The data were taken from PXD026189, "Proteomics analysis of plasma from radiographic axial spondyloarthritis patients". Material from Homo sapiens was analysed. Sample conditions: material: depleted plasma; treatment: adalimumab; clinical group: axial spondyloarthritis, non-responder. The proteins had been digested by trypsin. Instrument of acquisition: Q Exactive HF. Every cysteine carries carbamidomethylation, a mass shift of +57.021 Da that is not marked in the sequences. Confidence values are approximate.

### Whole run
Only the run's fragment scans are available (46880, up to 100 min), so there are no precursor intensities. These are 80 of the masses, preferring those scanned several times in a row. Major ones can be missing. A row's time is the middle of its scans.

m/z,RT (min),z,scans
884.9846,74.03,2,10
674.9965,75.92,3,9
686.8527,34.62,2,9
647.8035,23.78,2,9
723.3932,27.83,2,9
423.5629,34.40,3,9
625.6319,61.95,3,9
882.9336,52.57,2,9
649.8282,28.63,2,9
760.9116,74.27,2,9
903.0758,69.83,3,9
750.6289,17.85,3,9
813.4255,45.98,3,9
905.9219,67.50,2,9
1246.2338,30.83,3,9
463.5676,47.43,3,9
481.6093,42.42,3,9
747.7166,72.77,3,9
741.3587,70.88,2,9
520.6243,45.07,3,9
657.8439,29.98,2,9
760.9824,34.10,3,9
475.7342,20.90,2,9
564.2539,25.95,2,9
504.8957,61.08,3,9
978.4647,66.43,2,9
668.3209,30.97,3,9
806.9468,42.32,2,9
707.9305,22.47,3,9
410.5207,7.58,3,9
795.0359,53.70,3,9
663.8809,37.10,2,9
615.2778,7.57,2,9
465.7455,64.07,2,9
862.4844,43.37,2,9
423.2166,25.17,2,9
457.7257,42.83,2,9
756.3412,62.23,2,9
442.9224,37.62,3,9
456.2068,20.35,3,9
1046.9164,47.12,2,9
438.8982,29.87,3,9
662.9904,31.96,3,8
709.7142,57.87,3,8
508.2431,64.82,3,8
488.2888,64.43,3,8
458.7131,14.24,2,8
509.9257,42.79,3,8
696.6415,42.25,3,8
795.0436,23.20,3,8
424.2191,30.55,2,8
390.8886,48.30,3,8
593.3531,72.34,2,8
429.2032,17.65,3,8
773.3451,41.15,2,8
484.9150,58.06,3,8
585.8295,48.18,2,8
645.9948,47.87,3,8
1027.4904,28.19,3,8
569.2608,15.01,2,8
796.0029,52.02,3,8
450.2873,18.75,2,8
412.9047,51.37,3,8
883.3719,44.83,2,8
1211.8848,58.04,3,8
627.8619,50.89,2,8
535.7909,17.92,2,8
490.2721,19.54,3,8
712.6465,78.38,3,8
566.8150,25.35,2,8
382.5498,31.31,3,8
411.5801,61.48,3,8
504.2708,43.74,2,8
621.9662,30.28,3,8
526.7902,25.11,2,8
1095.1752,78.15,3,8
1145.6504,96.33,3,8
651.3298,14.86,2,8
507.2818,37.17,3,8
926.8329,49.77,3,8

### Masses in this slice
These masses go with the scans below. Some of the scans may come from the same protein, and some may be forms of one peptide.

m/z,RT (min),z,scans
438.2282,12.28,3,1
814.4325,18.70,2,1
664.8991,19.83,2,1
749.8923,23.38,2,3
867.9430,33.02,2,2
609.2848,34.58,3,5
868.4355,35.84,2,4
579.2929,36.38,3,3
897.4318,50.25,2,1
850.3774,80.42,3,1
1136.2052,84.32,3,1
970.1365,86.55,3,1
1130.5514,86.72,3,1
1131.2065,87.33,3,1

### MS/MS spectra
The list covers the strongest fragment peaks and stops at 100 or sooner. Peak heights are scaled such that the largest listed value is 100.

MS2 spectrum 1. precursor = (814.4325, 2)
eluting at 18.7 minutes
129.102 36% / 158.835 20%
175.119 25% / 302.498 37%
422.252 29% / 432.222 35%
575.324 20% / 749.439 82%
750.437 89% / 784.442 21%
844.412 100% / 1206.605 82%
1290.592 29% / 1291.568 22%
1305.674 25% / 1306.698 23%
Shortlist: {"KGHVSFKPSLDQQ[Deamidated]R": "50%", "KGHVSFKPSLDQ[Deamidated]QR": "40%"}
Too few site-determining ions to place the modification firmly.
Protein: Inter-alpha-trypsin inhibitor heavy chain H3 (ITIH3, Q06033)
Fragment assignments for the first candidate: 844.412 [y7], 1206.605 [y10], 432.222 [y3], 422.252 [b4], 175.119 [y1], 1305.674 [y11], 784.442 [b7]

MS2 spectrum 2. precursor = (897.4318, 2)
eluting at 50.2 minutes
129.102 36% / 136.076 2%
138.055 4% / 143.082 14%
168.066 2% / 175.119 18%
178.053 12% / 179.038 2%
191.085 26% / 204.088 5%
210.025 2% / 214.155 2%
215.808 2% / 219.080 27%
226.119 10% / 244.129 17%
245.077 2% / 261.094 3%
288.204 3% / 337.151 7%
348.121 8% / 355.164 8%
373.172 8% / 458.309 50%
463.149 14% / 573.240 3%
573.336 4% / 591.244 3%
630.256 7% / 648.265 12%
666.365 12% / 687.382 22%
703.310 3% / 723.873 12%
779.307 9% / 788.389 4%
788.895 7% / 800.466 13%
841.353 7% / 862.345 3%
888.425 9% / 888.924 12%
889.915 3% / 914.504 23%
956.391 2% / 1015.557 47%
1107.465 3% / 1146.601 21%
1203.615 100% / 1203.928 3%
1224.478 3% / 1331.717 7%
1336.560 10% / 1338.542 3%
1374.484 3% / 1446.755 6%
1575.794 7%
Shortlist: {"SMEDKGMTNINDGLLR": "99%"}
Protein: Inter-alpha-trypsin inhibitor heavy chain H3 (ITIH3, Q06033)
Fragment assignments: 1203.615 [y11], 458.309 [y4], 1015.557 [y9], 219.080 [b2], 191.085 [a2], 914.504 [y8], 687.382 [y6], 1146.601 [y10], 175.119 [y1], 244.129 [int DK], 463.149 [b4], 800.466 [y7], 666.365 [y12++], 723.873 [y13++], 648.265 [b6], 888.924 [precursor-NH3++], 1336.560 [b12], 779.307 [b7], 888.425 [precursor-H2O++], 355.164 [int EDK-H2O], 348.121 [b3], 373.172 [int EDK], 1575.794 [y14], 630.256 [b6-H2O], 1331.717 [y12], 788.895 [y14++ iso1], 1446.755 [y13], 573.336 [y5], 788.389 [y14++], 1107.465 [b10], 591.244 [b5], 288.204 [y2], 573.240 [b5-H2O], 862.345 [b8-H2O], 245.077 [int ED]

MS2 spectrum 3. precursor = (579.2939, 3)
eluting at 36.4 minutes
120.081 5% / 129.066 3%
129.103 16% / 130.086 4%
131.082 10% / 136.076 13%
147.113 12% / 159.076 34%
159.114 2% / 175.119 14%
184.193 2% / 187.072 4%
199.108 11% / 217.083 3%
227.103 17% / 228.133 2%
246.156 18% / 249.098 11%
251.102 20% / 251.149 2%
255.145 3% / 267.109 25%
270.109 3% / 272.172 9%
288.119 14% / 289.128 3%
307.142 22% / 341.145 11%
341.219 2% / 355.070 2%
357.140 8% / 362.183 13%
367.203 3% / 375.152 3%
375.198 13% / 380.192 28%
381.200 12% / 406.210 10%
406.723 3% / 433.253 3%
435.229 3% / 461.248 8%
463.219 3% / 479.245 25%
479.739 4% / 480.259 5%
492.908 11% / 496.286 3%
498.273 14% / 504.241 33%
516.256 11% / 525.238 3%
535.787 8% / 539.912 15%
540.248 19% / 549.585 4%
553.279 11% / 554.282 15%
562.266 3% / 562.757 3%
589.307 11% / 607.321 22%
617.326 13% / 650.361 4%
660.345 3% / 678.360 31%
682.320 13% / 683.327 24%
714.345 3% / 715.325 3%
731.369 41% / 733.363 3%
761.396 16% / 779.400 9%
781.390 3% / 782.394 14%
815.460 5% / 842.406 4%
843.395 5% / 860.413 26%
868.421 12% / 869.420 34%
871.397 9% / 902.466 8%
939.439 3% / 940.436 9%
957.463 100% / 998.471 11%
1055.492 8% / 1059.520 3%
Shortlist: {"EHLVQATPENLQ[Deamidated]EAR": "99%"}
Protein: Inter-alpha-trypsin inhibitor heavy chain H3 (ITIH3, Q06033)
Fragment assignments: 957.463 [y8], 731.369 [y6], 504.241 [y4], 678.360 [b6], 380.192 [b3], 860.413 [y7], 267.109 [b2], 607.321 [b5], 246.156 [y2], 227.103 [int PE], 761.396 [b7-H2O], 175.119 [y1], 375.198 [y3], 362.183 [b3-H2O], 617.326 [y5], 381.200 [b7-H2O++], 341.145 [int PEN], 199.108 [int TP], 589.307 [b5-H2O], 249.098 [b2-H2O], 940.436 [y8-NH3], 779.400 [b7], 461.248 [b4-H2O], 842.406 [y7-H2O], 650.361 [a6], 660.345 [b6-H2O], 714.345 [y6-NH3], 228.133 [int VQ], 251.149 [int HL], 341.219 [int LVQ]

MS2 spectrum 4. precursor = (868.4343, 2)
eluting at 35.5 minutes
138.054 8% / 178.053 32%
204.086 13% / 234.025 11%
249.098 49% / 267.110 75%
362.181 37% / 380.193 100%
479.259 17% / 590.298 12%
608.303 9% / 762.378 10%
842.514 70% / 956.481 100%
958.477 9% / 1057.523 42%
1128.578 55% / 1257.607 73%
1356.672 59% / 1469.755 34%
Shortlist: {"EHLVQ[Deamidated]ATPENLQEAR": "90%"}
Protein: Inter-alpha-trypsin inhibitor heavy chain H3 (ITIH3, Q06033)
Fragment assignments: 956.481 [y8], 380.193 [b3], 267.110 [b2], 1257.607 [y11], 1356.672 [y12], 1128.578 [y10], 249.098 [b2-H2O], 1057.523 [y9], 362.181 [b3-H2O], 1469.755 [y13], 479.259 [b4], 590.298 [b5-H2O], 762.378 [b7-H2O], 608.303 [b5]

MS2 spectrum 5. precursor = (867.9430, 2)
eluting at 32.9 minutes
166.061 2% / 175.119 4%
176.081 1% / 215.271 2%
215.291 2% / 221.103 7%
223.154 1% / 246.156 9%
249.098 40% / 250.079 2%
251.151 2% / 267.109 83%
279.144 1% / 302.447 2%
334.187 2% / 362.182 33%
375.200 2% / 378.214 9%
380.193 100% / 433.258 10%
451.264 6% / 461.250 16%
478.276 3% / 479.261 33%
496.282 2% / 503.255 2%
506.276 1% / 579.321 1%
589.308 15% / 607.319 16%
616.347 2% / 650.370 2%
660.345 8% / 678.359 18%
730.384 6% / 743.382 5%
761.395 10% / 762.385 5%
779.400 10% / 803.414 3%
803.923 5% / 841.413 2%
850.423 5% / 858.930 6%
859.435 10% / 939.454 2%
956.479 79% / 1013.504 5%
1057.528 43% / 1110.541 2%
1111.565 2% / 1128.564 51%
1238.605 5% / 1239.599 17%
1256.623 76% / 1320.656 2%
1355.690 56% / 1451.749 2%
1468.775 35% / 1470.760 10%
Relative to scan 4, this peptide measures about 0.98 Da lighter. The peaks in common include that scan's b2, b3, b4, y8, y9 and y10. Moved by the same mass: that scan's b5 to 607.319, y11 to 1256.623, y12 to 1355.690, y13 to 1468.775.
Shortlist: {"EHLVQATPENLQEAR": "99%"}
Protein: Inter-alpha-trypsin inhibitor heavy chain H3 (ITIH3, Q06033)
Fragment assignments: 380.193 [b3], 267.109 [b2], 956.479 [y8], 1256.623 [y11], 1355.690 [y12], 1128.564 [y10], 1057.528 [y9], 249.098 [b2-H2O], 1468.775 [y13], 479.261 [b4], 362.182 [b3-H2O], 678.359 [b6], 1239.599 [y11-NH3], 607.319 [b5], 461.250 [b4-H2O], 589.308 [b5-H2O], 779.400 [b7], 761.395 [b7-H2O], 859.435 [precursor-H2O++ iso1], 246.156 [y2], 660.345 [b6-H2O], 730.384 [y6], 858.930 [precursor-H2O++], 451.264 [a4], 1238.605 [y11-H2O], 803.923 [y14++ iso1], 762.385 [b7-NH3], 175.119 [y1], 478.276 [int HLVQ], 803.414 [y14++], 939.454 [y8-NH3], 1451.749 [y13-NH3], 375.200 [y3], 503.255 [y4], 616.347 [y5], 251.151 [int HL], 841.413 [y7-H2O], 579.321 [a5], 223.154 [int HL-CO]

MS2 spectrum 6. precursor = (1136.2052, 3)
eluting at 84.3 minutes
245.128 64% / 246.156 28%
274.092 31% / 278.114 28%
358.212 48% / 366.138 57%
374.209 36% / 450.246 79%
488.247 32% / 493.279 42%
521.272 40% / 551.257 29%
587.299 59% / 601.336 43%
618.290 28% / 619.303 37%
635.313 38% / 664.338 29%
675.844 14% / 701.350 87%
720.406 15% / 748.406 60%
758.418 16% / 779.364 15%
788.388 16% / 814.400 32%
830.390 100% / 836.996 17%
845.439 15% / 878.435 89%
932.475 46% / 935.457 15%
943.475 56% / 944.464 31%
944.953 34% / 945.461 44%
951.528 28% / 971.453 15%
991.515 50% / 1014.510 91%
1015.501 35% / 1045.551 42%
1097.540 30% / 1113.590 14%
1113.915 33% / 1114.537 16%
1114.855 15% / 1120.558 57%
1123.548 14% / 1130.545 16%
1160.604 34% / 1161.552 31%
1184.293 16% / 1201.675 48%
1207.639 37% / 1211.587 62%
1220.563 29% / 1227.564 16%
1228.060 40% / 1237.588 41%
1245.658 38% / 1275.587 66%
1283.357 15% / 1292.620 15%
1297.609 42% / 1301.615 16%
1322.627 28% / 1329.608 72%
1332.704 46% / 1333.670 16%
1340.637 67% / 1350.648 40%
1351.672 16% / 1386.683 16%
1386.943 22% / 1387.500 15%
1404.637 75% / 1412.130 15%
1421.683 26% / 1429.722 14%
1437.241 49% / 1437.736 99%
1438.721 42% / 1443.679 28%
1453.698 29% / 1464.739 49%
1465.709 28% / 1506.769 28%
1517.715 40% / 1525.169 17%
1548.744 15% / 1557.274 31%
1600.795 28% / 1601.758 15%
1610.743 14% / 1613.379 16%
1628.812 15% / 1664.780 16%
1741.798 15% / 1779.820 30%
Shortlist: {"FPLYNLGFGNNLNYNFLENM[Oxidation]ALENHGFAR at M+1": "70%", "FPLYNLGFGNNLN[Deamidated]YNFLENM[Oxidation]ALENHGFAR": "10%"}
Protein: Inter-alpha-trypsin inhibitor heavy chain H3 (ITIH3, Q06033), if the peptide is right
Fragment assignments for the first candidate: 830.390 [y7], 1014.510 [y9], 701.350 [y6], 450.246 [y4], 1404.637 [y12], 1329.608 [y23++], 1340.637 [y12-CH4SO], 1275.587 [y11], 245.128 [b2], 1211.587 [y11-CH4SO], 748.406 [b6], 587.299 [y5], 943.475 [y8], 991.515 [b9-H2O], 1464.739 [b13], 358.212 [b3], 601.336 [int PLYNL], 493.279 [a4], 1297.609 [y23-CH4SO++], 1237.588 [b11], 521.272 [b4], 1517.715 [y13], 1228.060 [y21++ iso1], 635.313 [b5], 374.209 [int PLY], 488.247 [int PLYN], 1161.552 [y10], 1220.563 [b11-NH3], 1600.795 [y14-CH4SO], 246.156 [y2], 618.290 [b5-NH3], 1114.537 [precursor-CH4SO+++], 1664.780 [y14], 1333.670 [b12-NH3], 788.388 [b7-NH3], 1227.564 [y21++], 971.453 [y16++], 720.406 [a6], 1741.798 [b15], 935.457 [b8-NH3], 1610.743 [b14-NH3], 1123.548 [b10]

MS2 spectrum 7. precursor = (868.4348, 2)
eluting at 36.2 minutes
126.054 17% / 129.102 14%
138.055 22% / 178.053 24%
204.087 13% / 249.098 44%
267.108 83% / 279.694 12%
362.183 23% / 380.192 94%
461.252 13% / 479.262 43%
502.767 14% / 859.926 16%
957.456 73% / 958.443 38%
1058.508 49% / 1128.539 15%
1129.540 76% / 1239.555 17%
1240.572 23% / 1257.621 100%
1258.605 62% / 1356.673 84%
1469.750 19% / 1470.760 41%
Same precursor as scan 4. A modification may sit on another residue here, which would move the fragments between the two sites. Shared peaks include that scan's b2, b3, b4, y11, y12 and y13.
Shortlist: {"EHLVQATPENLQ[Deamidated]EAR": "60%", "EHLVQATPEN[Deamidated]LQEAR": "25%"}
Too few site-determining ions to place the modification firmly.
Protein: Inter-alpha-trypsin inhibitor heavy chain H3 (ITIH3, Q06033)
Fragment assignments for the first candidate: 1257.621 [y11], 380.192 [b3], 1356.673 [y12], 267.108 [b2], 1129.540 [y10], 957.456 [y8], 1058.508 [y9], 249.098 [b2-H2O], 479.262 [b4], 1240.572 [y11-NH3], 362.183 [b3-H2O], 1469.750 [y13], 859.926 [precursor-NH3++], 461.252 [b4-H2O]

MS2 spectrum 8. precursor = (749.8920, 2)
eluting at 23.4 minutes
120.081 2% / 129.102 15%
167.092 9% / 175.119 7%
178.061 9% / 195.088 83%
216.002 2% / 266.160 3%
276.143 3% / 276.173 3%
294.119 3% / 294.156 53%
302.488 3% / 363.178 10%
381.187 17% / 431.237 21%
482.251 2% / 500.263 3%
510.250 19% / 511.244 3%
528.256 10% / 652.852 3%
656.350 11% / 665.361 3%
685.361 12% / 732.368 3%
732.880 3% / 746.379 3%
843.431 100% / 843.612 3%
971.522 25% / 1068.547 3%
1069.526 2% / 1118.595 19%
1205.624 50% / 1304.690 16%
Shortlist: {"GHVSFKPSLDQQR": "99%"}
Protein: Inter-alpha-trypsin inhibitor heavy chain H3 (ITIH3, Q06033)
Fragment assignments: 843.431 [y7], 195.088 [b2], 294.156 [b3], 1205.624 [y10], 971.522 [y8], 431.237 [y3], 1118.595 [y9], 510.250 [b5-H2O], 381.187 [b4], 1304.690 [y11], 656.350 [b6], 363.178 [b4-H2O], 528.256 [b5], 167.092 [a2], 175.119 [y1], 500.263 [a5], 276.143 [b3-H2O], 276.173 [int FK], 652.852 [y11++], 266.160 [a3], 746.379 [y6], 1068.547 [b10], 120.081 [Imm-F]

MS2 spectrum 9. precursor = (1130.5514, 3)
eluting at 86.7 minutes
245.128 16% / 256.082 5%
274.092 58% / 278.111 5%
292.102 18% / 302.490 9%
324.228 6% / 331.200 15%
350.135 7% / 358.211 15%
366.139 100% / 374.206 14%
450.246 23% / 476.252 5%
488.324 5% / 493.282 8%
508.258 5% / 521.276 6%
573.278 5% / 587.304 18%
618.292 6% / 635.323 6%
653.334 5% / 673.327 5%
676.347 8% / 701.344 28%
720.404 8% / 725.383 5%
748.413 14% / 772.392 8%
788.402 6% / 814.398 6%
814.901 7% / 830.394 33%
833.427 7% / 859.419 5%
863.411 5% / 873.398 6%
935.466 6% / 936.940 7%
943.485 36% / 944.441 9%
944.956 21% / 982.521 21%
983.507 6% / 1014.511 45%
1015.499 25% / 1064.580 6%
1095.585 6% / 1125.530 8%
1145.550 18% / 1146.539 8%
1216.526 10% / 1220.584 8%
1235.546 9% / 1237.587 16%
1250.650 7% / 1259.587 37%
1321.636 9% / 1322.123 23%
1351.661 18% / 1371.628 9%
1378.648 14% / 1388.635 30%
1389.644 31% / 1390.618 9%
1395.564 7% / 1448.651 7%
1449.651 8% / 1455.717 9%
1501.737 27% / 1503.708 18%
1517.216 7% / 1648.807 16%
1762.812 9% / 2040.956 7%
Shortlist: {"FPLYNLGFGNNLNYNFLENMALENHGFAR": "90%"}
Protein: Inter-alpha-trypsin inhibitor heavy chain H3 (ITIH3, Q06033)
Fragment assignments: 1014.511 [y9], 1259.587 [y11], 943.485 [y8], 830.394 [y7], 1389.644 [y12 iso1], 1388.635 [y12], 701.344 [y6], 1501.737 [y13], 450.246 [y4], 1145.550 [y10], 587.304 [y5], 245.128 [b2], 1237.587 [b11], 1648.807 [y14], 358.211 [b3], 374.206 [int PLY], 748.413 [b6], 1762.812 [y15], 1321.636 [y23++], 1371.628 [y12-NH3], 493.282 [a4], 1220.584 [b11-NH3], 1125.530 [y19-NH3++], 720.404 [a6], 618.292 [b5-NH3], 521.276 [b4], 788.402 [b7-NH3], 635.323 [b5], 873.398 [y15-NH3++], 935.466 [b8-NH3], 278.111 [int YN], 573.278 [y10++]

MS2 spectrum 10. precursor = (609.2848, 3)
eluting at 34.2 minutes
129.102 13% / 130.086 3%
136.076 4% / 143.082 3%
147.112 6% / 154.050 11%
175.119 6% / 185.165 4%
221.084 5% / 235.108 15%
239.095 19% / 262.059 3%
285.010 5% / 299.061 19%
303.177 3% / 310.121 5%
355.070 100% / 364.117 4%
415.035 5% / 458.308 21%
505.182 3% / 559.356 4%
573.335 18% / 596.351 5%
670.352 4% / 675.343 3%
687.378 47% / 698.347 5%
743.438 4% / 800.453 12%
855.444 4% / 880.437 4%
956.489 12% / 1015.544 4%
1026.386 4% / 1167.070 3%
Against scan 2, the neutral mass is about 31.98 Da heavier. Recurring here: that scan's y1, y4, y5, y6 and y9.
Shortlist: {"SM[Oxidation]EDKGM[Oxidation]TNINDGLLR": "90%"}
Protein: Inter-alpha-trypsin inhibitor heavy chain H3 (ITIH3, Q06033)
Fragment assignments: 687.378 [y6], 458.308 [y4], 573.335 [y5], 175.119 [y1], 670.352 [y6-NH3], 1015.544 [y9], 364.117 [b3], 1026.386 [b9], 505.182 [b9-NH3++]

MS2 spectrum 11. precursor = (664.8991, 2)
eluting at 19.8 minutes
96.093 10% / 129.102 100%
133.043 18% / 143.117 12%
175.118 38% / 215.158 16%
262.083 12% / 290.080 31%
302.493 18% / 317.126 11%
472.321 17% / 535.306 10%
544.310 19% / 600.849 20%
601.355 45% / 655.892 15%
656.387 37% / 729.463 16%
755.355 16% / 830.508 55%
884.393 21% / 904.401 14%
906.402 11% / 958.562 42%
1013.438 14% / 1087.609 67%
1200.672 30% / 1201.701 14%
Shortlist: {"KLEQTKEALLR": "99%"}
Protein: Inter-alpha-trypsin inhibitor heavy chain H3 (ITIH3, Q06033)
Fragment assignments: 1087.609 [y9], 830.508 [y7], 958.562 [y8], 175.118 [y1], 656.387 [precursor-NH3++], 1200.672 [y10], 600.849 [y10++], 544.310 [y9++], 472.321 [y4], 729.463 [y6], 655.892 [precursor-H2O++], 535.306 [y9-H2O++]
Likely interfering peptide: GVCEETSGAYEK, 2+, precursor 665.28. Ions: 317.126 [b3], 755.355 [y7], 884.393 [y8], 1013.438 [y9]

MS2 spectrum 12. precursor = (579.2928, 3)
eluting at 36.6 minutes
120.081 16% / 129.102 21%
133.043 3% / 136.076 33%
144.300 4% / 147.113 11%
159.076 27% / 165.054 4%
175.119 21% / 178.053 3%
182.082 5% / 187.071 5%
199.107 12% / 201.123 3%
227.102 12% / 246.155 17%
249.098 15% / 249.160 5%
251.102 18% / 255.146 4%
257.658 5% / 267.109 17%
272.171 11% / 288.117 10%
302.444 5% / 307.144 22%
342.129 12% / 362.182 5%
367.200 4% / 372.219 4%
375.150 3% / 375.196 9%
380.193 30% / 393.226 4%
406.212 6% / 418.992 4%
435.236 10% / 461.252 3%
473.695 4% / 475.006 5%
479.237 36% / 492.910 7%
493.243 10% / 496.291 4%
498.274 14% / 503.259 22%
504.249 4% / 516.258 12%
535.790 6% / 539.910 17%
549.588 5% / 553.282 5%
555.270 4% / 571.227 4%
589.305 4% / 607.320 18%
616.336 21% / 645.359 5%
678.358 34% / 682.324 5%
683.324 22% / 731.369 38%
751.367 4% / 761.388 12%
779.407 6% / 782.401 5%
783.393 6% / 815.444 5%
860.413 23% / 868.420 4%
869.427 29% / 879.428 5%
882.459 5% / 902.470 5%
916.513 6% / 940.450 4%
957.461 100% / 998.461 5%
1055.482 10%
The same precursor as scan 3 and at about the same time. A modification may sit on another residue here, which would move the fragments between the two sites. The peaks in common include that scan's b6, b7, y1, y2, y3, y6, y7 and y8.
Shortlist: {"EHLVQATPEN[Deamidated]LQEAR": "99%"}
Protein: Inter-alpha-trypsin inhibitor heavy chain H3 (ITIH3, Q06033)
Fragment assignments: 957.461 [y8], 731.369 [y6], 479.237 [y8++], 678.358 [b6], 380.193 [b3], 860.413 [y7], 503.259 [y4], 175.119 [y1], 616.336 [y5], 607.320 [b5], 267.109 [b2], 246.155 [y2], 249.098 [b2-H2O], 227.102 [int PE], 761.388 [b7-H2O], 342.129 [int PEN[Deamidated]], 199.107 [int TP], 375.196 [y3], 779.407 [b7], 362.182 [b3-H2O], 940.450 [y8-NH3], 589.305 [b5-H2O], 461.252 [b4-H2O]

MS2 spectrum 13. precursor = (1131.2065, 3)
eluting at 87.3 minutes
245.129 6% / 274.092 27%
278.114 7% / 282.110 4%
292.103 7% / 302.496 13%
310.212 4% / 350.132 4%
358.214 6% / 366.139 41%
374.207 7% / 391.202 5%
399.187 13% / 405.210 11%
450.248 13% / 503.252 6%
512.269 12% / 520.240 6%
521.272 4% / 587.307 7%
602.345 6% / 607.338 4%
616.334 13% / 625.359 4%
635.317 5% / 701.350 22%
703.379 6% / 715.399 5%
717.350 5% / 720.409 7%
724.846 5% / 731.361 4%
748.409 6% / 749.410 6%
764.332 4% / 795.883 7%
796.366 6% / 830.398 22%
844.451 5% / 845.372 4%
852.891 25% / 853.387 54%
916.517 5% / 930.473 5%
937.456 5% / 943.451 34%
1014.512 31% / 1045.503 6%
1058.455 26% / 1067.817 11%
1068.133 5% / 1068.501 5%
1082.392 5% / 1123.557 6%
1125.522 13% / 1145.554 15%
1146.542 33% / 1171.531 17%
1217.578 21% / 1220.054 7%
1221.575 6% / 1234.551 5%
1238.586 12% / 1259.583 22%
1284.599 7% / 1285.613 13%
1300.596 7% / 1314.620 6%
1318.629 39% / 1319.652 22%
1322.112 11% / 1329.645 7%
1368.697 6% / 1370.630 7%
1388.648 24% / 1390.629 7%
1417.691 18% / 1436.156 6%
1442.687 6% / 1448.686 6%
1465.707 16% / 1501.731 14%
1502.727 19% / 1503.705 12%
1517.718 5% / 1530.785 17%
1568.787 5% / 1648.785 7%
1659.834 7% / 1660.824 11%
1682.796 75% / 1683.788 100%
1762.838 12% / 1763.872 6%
Shortlist: {"FPLYNLGFGNN[Deamidated]LNYNFLENMALENHGFAR at M+1": "85%"}
Protein: Inter-alpha-trypsin inhibitor heavy chain H3 (ITIH3, Q06033)
Fragment assignments: 1014.512 [y9], 1388.648 [y12], 1259.583 [y11], 701.350 [y6], 830.398 [y7], 1502.727 [y13 iso1], 1465.707 [b13], 1145.554 [y10], 1501.731 [y13], 1125.522 [y19-H2O++], 450.248 [y4], 1238.586 [b11], 1762.838 [y15], 1322.112 [y23++], 1370.630 [y12-H2O], 1648.785 [y14], 1284.599 [y22-H2O++], 374.207 [int PLY], 1220.054 [y21++], 587.307 [y5], 720.409 [a6], 1221.575 [b11-NH3], 749.410 [b6 iso1], 358.214 [b3], 1448.686 [b13-NH3], 748.409 [b6], 1123.557 [b10], 245.129 [b2], 635.317 [b5], 1068.501 [y18-NH3++], 521.272 [b4]

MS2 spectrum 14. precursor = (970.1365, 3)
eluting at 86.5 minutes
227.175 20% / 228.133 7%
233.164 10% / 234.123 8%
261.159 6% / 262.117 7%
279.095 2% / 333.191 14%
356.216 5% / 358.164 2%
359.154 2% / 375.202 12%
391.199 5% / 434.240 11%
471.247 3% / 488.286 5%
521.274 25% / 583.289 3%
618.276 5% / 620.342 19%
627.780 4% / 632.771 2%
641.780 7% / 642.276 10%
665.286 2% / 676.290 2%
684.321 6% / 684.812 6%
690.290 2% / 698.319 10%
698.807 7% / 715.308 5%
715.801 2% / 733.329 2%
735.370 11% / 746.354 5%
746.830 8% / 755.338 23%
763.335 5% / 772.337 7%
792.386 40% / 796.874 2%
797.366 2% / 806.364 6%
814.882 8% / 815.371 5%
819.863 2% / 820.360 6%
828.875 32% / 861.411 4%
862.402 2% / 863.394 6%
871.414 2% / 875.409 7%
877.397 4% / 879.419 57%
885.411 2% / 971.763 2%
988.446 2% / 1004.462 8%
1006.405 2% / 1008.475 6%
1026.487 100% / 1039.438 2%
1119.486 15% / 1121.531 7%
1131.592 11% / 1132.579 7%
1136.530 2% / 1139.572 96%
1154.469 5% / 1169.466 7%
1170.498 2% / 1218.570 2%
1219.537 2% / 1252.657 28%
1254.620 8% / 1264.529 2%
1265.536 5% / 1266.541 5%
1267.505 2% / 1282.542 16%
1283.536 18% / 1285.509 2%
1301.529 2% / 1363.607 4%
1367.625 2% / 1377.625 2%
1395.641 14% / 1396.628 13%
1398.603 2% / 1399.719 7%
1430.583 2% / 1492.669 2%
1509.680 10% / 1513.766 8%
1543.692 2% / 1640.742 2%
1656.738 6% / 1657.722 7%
Shortlist: {"ILEDM[Oxidation]QEEDYLNFILFSGDVSTWK": "90%"}
Protein: Inter-alpha-trypsin inhibitor heavy chain H3 (ITIH3, Q06033)
Fragment assignments: 1026.487 [y9], 1139.572 [y10], 879.419 [y8], 792.386 [y7], 1252.657 [y11], 521.274 [y4], 227.175 [b2], 620.342 [y5], 333.191 [y2], 375.202 [int LNF], 434.240 [y3], 735.370 [y6], 233.164 [int FI-CO], 1513.766 [y13], 234.123 [int NF-CO], 1399.719 [y12], 262.117 [int NF], 228.133 [int LN], 261.159 [int FI], 1008.475 [y9-H2O], 618.276 [b5], 488.286 [int LNFI], 356.216 [b3], 391.199 [int YLN], 861.411 [y8-H2O], 471.247 [b4], 862.402 [y8-NH3], 279.095 [int DY], 359.154 [int SGDV]

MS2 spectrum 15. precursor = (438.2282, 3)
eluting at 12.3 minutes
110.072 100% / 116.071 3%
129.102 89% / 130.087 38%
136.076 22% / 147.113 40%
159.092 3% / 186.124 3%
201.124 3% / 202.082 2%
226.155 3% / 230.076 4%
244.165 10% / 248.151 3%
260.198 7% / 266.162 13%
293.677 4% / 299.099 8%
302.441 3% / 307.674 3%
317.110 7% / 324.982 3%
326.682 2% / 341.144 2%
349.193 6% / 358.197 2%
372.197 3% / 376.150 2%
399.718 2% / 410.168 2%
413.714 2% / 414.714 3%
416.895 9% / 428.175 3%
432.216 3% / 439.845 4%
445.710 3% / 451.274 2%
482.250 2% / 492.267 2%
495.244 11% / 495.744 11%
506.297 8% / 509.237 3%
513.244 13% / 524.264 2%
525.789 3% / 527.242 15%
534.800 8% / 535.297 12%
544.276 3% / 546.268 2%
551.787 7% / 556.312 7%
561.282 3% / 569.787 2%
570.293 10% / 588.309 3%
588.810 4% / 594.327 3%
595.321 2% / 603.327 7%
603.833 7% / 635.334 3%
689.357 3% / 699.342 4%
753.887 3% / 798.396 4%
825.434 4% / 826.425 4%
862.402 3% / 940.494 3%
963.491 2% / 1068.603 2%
Shortlist: {"HKGKYEM[Oxidation]YLK": "99%"}
Protein: Inter-alpha-trypsin inhibitor heavy chain H3 (ITIH3, Q06033)
Fragment assignments: 110.072 [Imm-H], 129.102 [y1-H2O], 147.113 [y1], 130.087 [y1-NH3], 136.076 [Imm-Y], 527.242 [b8++], 266.162 [b2], 495.744 [y7++], 570.293 [y4], 416.895 [precursor-CH4SO+++], 506.297 [y4-CH4SO], 556.312 [y9-CH4SO++], 260.198 [y2], 588.810 [y9++ iso1], 699.342 [y5], 826.425 [b7-CH4SO], 248.151 [b2-H2O], 372.197 [b6++], 588.309 [y9++], 862.402 [y6], 186.124 [int KG], 445.710 [b7++], 307.674 [b5++], 524.264 [y8++], 451.274 [b4]

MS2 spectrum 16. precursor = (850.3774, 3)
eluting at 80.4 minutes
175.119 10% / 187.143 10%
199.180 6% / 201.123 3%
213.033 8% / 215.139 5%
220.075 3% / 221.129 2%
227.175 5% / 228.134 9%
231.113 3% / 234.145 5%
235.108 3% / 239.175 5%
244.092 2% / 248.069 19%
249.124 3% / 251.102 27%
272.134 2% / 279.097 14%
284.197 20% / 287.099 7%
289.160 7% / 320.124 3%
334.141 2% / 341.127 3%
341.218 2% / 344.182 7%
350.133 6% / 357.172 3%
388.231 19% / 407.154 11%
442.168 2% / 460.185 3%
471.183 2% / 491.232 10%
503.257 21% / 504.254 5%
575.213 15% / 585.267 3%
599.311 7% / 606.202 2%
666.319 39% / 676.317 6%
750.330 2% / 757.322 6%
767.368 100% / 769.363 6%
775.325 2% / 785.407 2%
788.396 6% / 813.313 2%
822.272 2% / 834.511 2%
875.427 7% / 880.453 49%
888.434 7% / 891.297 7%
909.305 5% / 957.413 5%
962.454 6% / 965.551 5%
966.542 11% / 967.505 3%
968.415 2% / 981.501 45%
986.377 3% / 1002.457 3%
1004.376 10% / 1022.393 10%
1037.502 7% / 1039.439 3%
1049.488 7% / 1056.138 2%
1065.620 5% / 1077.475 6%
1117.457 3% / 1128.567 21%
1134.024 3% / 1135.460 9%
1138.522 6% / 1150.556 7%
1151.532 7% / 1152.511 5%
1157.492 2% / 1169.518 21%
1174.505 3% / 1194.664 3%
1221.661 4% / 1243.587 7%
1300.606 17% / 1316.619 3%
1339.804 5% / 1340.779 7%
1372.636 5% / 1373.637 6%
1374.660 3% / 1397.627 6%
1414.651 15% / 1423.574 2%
Shortlist: {"SCPTCTDSLLNGDFTITYDVNR": "99%"}
Protein: Inter-alpha-trypsin inhibitor heavy chain H3 (ITIH3, Q06033)
Fragment assignments: 767.368 [y6], 880.453 [y7], 981.501 [y8], 666.319 [y5], 251.102 [int YD-CO], 1128.567 [y9], 503.257 [y4], 388.231 [y3], 248.069 [b2], 1300.606 [y11], 1414.651 [y12], 575.213 [int PTCTD], 279.097 [int YD], 1022.393 [b9], 187.143 [int TI-CO], 175.119 [y1], 1004.376 [b9-H2O], 1135.460 [b10], 228.134 [int LN], 1151.532 [y20++], 1243.587 [y10], 287.099 [int NGD], 289.160 [y2], 891.297 [b8-H2O], 1397.627 [y12-NH3], 199.180 [int LL-CO], 215.139 [int TI], 909.305 [b8], 227.175 [int LL], 249.124 [int FT], 1117.457 [b10-H2O], 220.075 [a2], 201.123 [int SL], 320.124 [int GDF], 460.185 [int PTCT], 231.113 [int FT-H2O], 272.134 [y2-NH3], 341.218 [int LLN], 221.129 [int FT-CO], 606.202 [b5], 822.272 [b7], 750.330 [y6-NH3]

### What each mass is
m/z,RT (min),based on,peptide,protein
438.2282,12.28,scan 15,HKGKYEM[Oxidation]YLK,ITIH3
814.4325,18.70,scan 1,KGHVSFKPSLDQQ[Deamidated]R (site uncertain),ITIH3
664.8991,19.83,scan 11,KLEQTKEALLR,ITIH3
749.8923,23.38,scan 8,GHVSFKPSLDQQR,ITIH3
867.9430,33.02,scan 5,EHLVQATPENLQEAR,ITIH3
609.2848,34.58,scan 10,SM[Oxidation]EDKGM[Oxidation]TNINDGLLR,ITIH3
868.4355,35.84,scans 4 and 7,EHLVQ[Deamidated]ATPENLQEAR,ITIH3
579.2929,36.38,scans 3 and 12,EHLVQATPENLQ[Deamidated]EAR,ITIH3
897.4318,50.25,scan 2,SMEDKGMTNINDGLLR,ITIH3
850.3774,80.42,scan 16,SCPTCTDSLLNGDFTITYDVNR,ITIH3
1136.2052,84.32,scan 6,FPLYNLGFGNNLNYNFLENM[Oxidation]ALENHGFAR at M+1 (uncertain),"ITIH3, if the peptide is right"
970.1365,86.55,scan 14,ILEDM[Oxidation]QEEDYLNFILFSGDVSTWK,ITIH3
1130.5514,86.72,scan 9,FPLYNLGFGNNLNYNFLENMALENHGFAR,ITIH3
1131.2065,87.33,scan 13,FPLYNLGFGNN[Deamidated]LNYNFLENMALENHGFAR at M+1,ITIH3

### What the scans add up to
- Scans 1, 2, 3, 4, 5, 7, 8, 9, 10, 11, 12, 13, 14, 15 and 16: 9 peptides of Inter-alpha-trypsin inhibitor heavy chain H3 (ITIH3, Q06033). These scans cover residues 163-172, 221-256, 299-348, 353-368 and 420-448 of its 890 residues. Scan 6 may belong here too.